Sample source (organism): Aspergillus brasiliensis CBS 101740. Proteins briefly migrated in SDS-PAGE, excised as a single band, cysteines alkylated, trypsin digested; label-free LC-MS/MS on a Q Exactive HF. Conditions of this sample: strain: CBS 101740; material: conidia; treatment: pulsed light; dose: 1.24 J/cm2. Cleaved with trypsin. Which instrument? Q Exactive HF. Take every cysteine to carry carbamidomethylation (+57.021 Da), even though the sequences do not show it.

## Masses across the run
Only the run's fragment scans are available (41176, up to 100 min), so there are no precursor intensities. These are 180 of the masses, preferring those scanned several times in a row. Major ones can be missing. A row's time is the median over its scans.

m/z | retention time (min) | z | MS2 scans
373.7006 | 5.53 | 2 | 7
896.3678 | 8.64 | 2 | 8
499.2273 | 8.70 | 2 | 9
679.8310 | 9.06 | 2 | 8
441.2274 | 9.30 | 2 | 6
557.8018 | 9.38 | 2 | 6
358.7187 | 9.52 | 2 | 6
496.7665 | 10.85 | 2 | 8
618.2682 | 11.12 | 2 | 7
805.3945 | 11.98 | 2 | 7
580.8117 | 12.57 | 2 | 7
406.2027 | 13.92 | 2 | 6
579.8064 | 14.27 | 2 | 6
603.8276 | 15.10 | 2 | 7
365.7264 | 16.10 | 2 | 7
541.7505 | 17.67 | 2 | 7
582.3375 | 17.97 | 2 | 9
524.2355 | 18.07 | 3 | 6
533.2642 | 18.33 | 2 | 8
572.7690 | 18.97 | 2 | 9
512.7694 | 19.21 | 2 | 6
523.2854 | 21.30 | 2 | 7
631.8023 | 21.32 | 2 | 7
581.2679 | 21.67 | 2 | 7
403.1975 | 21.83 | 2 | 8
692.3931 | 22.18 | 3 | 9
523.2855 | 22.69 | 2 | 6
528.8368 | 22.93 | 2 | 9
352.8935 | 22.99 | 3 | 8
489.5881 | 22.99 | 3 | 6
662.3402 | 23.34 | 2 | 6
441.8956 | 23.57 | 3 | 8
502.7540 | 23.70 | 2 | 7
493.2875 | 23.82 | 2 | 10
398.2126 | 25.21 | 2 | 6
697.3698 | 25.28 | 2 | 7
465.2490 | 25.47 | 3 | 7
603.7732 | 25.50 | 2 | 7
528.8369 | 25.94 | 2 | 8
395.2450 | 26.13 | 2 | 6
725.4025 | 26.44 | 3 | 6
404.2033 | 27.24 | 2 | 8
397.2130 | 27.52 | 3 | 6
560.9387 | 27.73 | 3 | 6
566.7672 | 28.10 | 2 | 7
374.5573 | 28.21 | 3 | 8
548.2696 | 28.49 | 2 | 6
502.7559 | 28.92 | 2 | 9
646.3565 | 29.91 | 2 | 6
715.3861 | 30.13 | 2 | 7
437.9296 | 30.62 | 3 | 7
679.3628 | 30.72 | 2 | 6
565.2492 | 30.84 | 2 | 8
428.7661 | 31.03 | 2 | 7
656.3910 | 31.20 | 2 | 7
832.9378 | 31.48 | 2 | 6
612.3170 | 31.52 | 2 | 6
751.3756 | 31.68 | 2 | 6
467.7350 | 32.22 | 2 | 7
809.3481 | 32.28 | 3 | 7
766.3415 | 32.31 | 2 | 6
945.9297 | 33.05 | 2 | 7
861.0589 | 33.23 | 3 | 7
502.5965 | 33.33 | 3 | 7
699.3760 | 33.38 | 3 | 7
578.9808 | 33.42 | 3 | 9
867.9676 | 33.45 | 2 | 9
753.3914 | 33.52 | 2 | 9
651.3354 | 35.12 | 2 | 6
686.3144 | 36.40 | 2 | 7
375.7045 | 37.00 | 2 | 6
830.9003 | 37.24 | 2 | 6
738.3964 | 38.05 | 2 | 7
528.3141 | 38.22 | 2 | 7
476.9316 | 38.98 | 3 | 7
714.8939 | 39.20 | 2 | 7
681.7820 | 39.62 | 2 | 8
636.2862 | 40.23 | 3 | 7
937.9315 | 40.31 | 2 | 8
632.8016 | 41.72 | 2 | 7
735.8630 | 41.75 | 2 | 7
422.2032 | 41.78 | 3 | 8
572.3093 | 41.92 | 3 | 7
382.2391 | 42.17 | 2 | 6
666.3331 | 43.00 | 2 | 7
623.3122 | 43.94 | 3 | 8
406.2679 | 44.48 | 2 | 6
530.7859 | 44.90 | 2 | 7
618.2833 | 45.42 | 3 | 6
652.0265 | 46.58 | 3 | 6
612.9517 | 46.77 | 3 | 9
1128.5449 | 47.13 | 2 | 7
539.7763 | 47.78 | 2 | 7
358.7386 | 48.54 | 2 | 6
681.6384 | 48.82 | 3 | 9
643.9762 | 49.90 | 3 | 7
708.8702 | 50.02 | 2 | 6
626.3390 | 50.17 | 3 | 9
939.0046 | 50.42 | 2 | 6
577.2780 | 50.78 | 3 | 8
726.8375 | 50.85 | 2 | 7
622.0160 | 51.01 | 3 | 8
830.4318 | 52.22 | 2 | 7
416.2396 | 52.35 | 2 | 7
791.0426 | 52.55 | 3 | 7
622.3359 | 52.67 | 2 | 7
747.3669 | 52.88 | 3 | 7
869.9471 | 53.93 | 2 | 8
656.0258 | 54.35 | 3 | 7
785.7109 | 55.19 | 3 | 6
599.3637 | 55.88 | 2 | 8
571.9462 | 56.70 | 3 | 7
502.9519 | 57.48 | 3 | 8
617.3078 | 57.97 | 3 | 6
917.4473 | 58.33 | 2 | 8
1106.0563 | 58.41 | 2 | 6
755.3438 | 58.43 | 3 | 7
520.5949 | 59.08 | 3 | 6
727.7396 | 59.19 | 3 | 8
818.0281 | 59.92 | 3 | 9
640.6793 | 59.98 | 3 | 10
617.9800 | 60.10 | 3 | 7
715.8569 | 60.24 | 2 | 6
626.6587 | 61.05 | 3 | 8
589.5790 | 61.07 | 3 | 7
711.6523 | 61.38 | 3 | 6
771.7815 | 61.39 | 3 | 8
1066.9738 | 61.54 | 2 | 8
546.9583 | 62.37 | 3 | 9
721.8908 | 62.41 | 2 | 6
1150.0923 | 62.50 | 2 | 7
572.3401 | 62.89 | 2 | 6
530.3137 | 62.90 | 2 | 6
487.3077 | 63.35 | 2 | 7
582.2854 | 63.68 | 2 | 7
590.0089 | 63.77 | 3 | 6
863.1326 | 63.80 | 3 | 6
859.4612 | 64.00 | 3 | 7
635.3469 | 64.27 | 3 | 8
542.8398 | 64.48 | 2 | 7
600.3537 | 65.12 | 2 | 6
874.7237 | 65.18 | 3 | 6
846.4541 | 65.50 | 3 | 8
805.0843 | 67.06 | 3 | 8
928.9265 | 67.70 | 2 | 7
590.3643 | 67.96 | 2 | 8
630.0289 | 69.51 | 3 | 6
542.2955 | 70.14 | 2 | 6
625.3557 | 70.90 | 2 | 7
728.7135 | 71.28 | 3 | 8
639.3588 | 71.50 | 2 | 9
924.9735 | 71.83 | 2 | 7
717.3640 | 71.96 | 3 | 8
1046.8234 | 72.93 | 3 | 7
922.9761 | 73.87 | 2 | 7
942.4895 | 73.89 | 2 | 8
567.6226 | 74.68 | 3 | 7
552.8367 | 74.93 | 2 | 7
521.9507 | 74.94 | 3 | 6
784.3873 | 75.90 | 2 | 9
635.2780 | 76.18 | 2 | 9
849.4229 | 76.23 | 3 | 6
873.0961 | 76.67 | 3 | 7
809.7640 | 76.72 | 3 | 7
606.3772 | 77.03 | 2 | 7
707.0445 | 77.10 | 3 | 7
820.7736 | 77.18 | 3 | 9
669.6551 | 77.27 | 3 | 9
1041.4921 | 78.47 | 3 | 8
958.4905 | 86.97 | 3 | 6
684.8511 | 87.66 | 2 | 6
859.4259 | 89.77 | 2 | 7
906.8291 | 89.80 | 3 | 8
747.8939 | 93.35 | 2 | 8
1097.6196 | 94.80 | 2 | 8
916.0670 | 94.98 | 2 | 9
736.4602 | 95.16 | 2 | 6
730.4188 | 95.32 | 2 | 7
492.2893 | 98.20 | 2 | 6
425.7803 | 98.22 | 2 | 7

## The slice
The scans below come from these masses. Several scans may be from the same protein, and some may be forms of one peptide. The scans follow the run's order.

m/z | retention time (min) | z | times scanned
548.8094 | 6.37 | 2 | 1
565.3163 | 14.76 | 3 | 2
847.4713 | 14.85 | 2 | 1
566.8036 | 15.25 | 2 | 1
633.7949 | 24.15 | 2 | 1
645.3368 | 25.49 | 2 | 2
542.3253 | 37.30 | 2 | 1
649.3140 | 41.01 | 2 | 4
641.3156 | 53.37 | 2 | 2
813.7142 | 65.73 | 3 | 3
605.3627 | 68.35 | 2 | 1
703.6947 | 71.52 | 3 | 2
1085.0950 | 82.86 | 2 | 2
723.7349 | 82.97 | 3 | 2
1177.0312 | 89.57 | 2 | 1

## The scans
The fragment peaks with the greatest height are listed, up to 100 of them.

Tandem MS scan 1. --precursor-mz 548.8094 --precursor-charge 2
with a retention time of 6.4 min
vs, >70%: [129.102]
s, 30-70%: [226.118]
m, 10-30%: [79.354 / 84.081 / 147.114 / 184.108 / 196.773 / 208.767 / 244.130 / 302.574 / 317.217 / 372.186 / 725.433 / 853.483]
Possible identities:
1) DKQTGHIGIK: good
Explained peaks: 147.11: y1 | 317.22: y3 | 725.43: y7 | 853.48: y8 | 244.13: b2 | 372.19: b3 | 129.10: y1-H2O | 226.12: b2-H2O | 84.08: K-NH3 immonium

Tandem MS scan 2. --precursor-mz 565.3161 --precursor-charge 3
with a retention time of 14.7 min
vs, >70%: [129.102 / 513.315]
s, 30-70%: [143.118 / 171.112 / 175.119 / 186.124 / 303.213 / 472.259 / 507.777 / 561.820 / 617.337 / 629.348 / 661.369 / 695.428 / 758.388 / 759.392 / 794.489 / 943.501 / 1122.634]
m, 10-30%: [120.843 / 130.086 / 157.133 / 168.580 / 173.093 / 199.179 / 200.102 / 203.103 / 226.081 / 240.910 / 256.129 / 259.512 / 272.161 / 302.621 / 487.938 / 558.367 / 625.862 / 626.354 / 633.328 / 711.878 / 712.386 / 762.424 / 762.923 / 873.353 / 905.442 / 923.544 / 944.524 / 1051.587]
Possible identities:
1) VATTAQAQEVHAAIRK: firm
Explained peaks: 303.21: y2 | 558.37: y5 | 695.43: y6 | 794.49: y7 | 923.54: y8 | 1051.59: y9 | 1122.63: y10 | 561.82: y10^2 | 625.86: y11^2 | 661.37: y12^2 | 762.42: y14^2 | 171.11: b2 | 272.16: b3 | 129.10: y1-H2O | 130.09: y1-NH3 | 617.34: y11-NH3^2 | 143.12: a2 | 762.92: y14^2 13C

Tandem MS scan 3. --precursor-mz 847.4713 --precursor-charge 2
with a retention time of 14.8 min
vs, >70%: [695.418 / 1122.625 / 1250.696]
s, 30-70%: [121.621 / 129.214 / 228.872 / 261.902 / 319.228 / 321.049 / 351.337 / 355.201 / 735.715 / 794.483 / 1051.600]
The same neutral mass as scan 2, in a different charge state and at about the same time. Recurring here: scan 2's y6, y9 and y10.
Possible identities:
1) VATTAQAQEVHAAIRK: good
Explained peaks: 695.42: y6 | 1051.60: y9 | 1122.63: y10 | 1250.70: y11 | 355.20: b4-H2O

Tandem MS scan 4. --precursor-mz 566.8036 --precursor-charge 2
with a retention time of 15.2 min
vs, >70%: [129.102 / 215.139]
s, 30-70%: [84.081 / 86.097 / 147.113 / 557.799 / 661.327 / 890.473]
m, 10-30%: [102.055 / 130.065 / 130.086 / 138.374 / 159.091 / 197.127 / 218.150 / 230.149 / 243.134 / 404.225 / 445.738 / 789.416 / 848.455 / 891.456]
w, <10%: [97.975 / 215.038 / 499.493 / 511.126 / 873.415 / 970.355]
Possible identities:
1) ELTKEQWAK: firm
Explained peaks: 147.11: y1 | 218.15: y2 | 404.23: y3 | 661.33: y5 | 789.42: y6 | 890.47: y7 | 445.74: y7^2 | 243.13: b2 | 129.10: y1-H2O | 130.09: y1-NH3 | 102.06: a1 | 215.14: a2 | 557.80: prec-H2O^2 | 230.15: internal TK | 84.08: K-NH3 immonium | 86.10: L/I immonium | 159.09: W immonium

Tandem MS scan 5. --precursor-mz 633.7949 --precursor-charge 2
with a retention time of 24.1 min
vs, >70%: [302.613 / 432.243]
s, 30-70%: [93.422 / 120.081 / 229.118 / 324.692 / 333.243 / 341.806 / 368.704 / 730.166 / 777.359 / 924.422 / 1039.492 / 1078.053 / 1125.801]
Possible identities:
1) IDNFSEEPSTK: good
Explained peaks: 432.24: y4 | 777.36: y7 | 924.42: y8 | 229.12: b2 | 120.08: F immonium

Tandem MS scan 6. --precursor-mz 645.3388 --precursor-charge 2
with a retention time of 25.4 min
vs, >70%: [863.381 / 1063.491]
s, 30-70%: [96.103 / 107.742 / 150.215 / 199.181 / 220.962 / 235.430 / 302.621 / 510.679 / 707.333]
Possible identities:
1) ILTVGEQGTESR: tentative
Explained peaks: 863.38: y8 | 1063.49: y10 | 199.18: a2

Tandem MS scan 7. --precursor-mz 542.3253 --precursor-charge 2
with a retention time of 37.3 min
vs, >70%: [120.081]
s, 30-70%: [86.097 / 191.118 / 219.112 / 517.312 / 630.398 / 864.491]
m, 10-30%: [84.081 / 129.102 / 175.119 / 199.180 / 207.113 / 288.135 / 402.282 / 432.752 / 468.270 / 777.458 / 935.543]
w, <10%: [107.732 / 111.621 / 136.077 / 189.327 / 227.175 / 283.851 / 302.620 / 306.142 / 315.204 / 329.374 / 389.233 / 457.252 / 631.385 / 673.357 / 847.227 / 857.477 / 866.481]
Possible identities:
1) LIALGAETPAK: good
Explained peaks: 315.20: y3 | 673.36: y7 | 857.48: y9 | 227.18: b2 | 129.10: y1-H2O | 199.18: a2 | 84.08: K-NH3 immonium | 86.10: L/I immonium

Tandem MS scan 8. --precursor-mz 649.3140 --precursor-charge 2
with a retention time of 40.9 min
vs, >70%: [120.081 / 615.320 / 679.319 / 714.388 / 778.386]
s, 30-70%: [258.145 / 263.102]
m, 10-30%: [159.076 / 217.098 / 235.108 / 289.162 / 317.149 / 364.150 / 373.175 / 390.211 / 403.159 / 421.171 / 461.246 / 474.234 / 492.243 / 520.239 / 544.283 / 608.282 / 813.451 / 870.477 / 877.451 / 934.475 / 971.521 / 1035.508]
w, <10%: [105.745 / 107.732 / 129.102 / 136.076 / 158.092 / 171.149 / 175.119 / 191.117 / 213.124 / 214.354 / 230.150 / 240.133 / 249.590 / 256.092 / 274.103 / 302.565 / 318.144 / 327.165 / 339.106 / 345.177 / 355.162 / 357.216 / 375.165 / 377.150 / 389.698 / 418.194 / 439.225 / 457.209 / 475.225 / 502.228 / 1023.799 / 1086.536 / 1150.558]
Possible identities:
1) FDTGVVAM[Oxidation]ATGGR: firm
Explained peaks: 175.12: y1 | 289.16: y3 | 390.21: y4 | 461.25: y5 | 608.28: y6 | 679.32: y7 | 778.39: y8 | 389.70: y8^2 | 877.45: y9 | 934.48: y10 | 1150.56: y12 | 263.10: b2 | 364.15: b3 | 421.17: b4 | 520.24: b5 | 158.09: y1-NH3 | 544.28: y6-CH4SO | 615.32: y7-CH4SO | 714.39: y8-CH4SO | 813.45: y9-CH4SO | 870.48: y10-CH4SO | 971.52: y11-CH4SO | 403.16: b4-H2O | 502.23: b5-H2O | 235.11: a2 | 492.24: a5 | 159.08: internal TG | 240.13: internal TGV-H2O | 256.09: internal DTG-H2O | 258.15: internal TGV | 274.10: internal DTG | 373.18: internal DTGV | 377.15: internal M[Oxidation]ATG | 120.08: F immonium

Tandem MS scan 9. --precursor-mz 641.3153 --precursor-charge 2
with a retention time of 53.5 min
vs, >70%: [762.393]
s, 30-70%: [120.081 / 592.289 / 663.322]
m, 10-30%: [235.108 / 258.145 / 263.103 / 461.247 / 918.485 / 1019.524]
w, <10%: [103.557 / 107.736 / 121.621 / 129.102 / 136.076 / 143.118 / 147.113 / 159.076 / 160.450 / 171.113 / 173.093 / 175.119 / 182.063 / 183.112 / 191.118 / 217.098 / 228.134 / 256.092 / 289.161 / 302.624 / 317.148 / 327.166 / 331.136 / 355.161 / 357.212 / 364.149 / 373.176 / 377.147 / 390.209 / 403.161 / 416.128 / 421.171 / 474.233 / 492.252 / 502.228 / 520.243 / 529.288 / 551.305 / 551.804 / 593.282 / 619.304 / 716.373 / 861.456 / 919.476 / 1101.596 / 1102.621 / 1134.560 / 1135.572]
Compared with scan 8, the neutral mass is about 16.00 Da lighter. The peaks in common include that scan's b2, b3, b4, b5, y1, y3, y4 and y5. Shifted by that mass: scan 8's y6 to 592.29, y7 to 663.32, y8 to 762.39, y9 to 861.46, y10 to 918.49.
Possible identities:
1) FDTGVVAMATGGR: firm
Explained peaks: 175.12: y1 | 289.16: y3 | 390.21: y4 | 461.25: y5 | 592.29: y6 | 663.32: y7 | 762.39: y8 | 861.46: y9 | 918.49: y10 | 1019.52: y11 | 1134.56: y12 | 263.10: b2 | 364.15: b3 | 421.17: b4 | 520.24: b5 | 619.30: b6 | 373.18: y4-NH3 | 403.16: b4-H2O | 502.23: b5-H2O | 235.11: a2 | 143.12: internal VA-CO | 159.08: internal TG | 171.11: internal VA | 173.09: internal AT | 258.15: internal TGV | 357.21: internal TGVV | 120.08: F immonium | 1135.57: y12 13C

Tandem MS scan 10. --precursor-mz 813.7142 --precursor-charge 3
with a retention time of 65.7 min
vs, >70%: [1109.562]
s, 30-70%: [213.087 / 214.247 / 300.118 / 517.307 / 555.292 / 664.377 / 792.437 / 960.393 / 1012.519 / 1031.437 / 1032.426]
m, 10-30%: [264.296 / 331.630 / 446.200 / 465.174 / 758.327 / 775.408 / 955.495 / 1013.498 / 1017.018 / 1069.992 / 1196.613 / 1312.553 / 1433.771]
Possible identities: not identified

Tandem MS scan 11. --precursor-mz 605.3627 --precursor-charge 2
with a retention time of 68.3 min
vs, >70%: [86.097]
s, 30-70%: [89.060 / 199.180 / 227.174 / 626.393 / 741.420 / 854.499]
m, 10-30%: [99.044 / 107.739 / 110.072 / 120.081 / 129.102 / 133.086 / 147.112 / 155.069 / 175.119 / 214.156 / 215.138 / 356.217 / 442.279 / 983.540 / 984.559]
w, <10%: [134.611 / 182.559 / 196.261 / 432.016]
Possible identities:
1) LLEIDALPAVR: firm
Explained peaks: 175.12: y1 | 442.28: y4 | 626.39: y6 | 741.42: y7 | 854.50: y8 | 983.54: y9 | 227.17: b2 | 356.22: b3 | 199.18: a2 | 86.10: L/I immonium

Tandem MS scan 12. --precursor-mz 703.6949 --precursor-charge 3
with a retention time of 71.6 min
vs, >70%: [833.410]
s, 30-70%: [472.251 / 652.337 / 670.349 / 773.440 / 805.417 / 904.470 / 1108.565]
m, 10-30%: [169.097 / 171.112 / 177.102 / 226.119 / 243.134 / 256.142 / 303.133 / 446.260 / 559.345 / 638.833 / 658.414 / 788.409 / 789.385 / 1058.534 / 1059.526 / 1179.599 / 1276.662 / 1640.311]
Possible identities:
1) VRTDPTYPAGFMDVIGIEK: firm
Explained peaks: 446.26: y4 | 559.35: y5 | 658.41: y6 | 773.44: y7 | 904.47: y8 | 1108.57: y10 | 1179.60: y11 | 1276.66: y12 | 638.83: y12^2 | 472.25: b4 | 670.35: b6 | 833.41: b7 | 1058.53: b10 | 652.34: b6-H2O | 805.42: a7 | 169.10: internal PA | 171.11: internal IG | 226.12: internal PAG | 243.13: internal IE

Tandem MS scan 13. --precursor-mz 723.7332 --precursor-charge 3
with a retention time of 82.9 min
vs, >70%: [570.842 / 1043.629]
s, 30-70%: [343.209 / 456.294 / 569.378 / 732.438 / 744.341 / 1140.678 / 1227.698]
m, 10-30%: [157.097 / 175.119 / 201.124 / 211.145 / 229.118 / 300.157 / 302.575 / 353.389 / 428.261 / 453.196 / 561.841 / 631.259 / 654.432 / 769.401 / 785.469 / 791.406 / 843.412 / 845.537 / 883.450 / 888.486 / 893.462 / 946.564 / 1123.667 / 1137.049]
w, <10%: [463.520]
Possible identities:
1) LDESAEVVVSPPTLYLLPAR: firm
Explained peaks: 175.12: y1 | 343.21: y3 | 456.29: y4 | 569.38: y5 | 732.44: y6 | 946.56: y8 | 1043.63: y9 | 1140.68: y10 | 570.84: y10^2 | 1227.70: y11 | 229.12: b2 | 744.34: b7 | 843.41: b8 | 561.84: y10-H2O^2 | 201.12: a2 | 211.15: internal LP | 300.16: internal AEV

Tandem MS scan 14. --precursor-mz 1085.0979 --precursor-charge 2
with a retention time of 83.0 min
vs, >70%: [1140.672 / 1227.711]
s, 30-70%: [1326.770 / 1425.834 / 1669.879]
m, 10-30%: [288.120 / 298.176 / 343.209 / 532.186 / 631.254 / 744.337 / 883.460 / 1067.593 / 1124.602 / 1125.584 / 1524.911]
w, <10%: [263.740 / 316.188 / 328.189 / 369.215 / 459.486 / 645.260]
The same neutral mass as scan 13, at another charge and at about the same time. Recurring here: scan 13's b7, y3, y10 and y11.
Possible identities:
1) LDESAEVVVSPPTLYLLPAR: good
Explained peaks: 343.21: y3 | 1140.67: y10 | 1227.71: y11 | 1326.77: y12 | 1425.83: y13 | 1524.91: y14 | 645.26: b6 | 744.34: b7 | 288.12: internal ESA

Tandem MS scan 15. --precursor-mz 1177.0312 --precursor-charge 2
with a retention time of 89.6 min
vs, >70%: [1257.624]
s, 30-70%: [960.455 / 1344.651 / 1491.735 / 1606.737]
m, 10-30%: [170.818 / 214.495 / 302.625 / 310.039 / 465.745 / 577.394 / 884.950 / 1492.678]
Possible identities:
1) SGFDGPWDFSPTVFTNEFFR: good
Explained peaks: 960.46: y7 | 1257.62: y10 | 1344.65: y11 | 1491.74: y12 | 1606.74: y13

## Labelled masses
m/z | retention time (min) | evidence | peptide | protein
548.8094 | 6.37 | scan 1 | DKQTGHIGIK | Superoxide dismutase (A0A1L9UH95)
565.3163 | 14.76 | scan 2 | VATTAQAQEVHAAIRK | Triosephosphate isomerase (A0A1L9UZR2)
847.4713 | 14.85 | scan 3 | VATTAQAQEVHAAIRK | Triosephosphate isomerase (A0A1L9UZR2)
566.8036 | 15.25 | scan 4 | ELTKEQWAK | Triosephosphate isomerase (A0A1L9UZR2)
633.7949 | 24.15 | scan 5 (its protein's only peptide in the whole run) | IDNFSEEPSTK | Nucleolar protein 56 (A0A1L9UJZ4) (rests on one peptide)
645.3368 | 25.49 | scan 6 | ILTVGEQGTESR (uncertain) | Nephrocystin 3-like N-terminal domain-containing protein (A0A1L9U2R5), if the peptide is right
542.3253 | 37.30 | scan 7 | LIALGAETPAK | Nephrocystin 3-like N-terminal domain-containing protein (A0A1L9U2R5)
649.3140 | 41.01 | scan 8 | FDTGVVAM[Oxidation]ATGGR | 40S ribosomal protein S4 (A0A1L9V2R0)
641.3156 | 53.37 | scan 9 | FDTGVVAMATGGR | 40S ribosomal protein S4 (A0A1L9V2R0)
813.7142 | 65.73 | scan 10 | no label | -
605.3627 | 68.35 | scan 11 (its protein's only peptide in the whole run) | LLEIDALPAVR | Vacuolar ATP synthase subunit E (A0A1L9UE29) (rests on one peptide)
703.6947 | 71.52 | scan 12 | VRTDPTYPAGFMDVIGIEK | 40S ribosomal protein S4 (A0A1L9V2R0)
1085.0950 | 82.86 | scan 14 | LDESAEVVVSPPTLYLLPAR | Triosephosphate isomerase (A0A1L9UZR2)
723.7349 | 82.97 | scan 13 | LDESAEVVVSPPTLYLLPAR | Triosephosphate isomerase (A0A1L9UZR2)
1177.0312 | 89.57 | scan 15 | SGFDGPWDFSPTVFTNEFFR | Peroxidase (A0A1L9UHG4)

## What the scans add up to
- Scans 2, 3, 4, 13 and 14: 3 peptides of Triosephosphate isomerase (ASPBRDRAFT_165916, A0A1L9UZR2). These scans cover residues 32-51, 152-160 and 176-191 of its 249 residues.
- Scans 8, 9 and 12: 2 peptides of 40S ribosomal protein S4 (ASPBRDRAFT_51000, A0A1L9V2R0). These scans cover residues 76-94 and 175-187 of its 258 residues.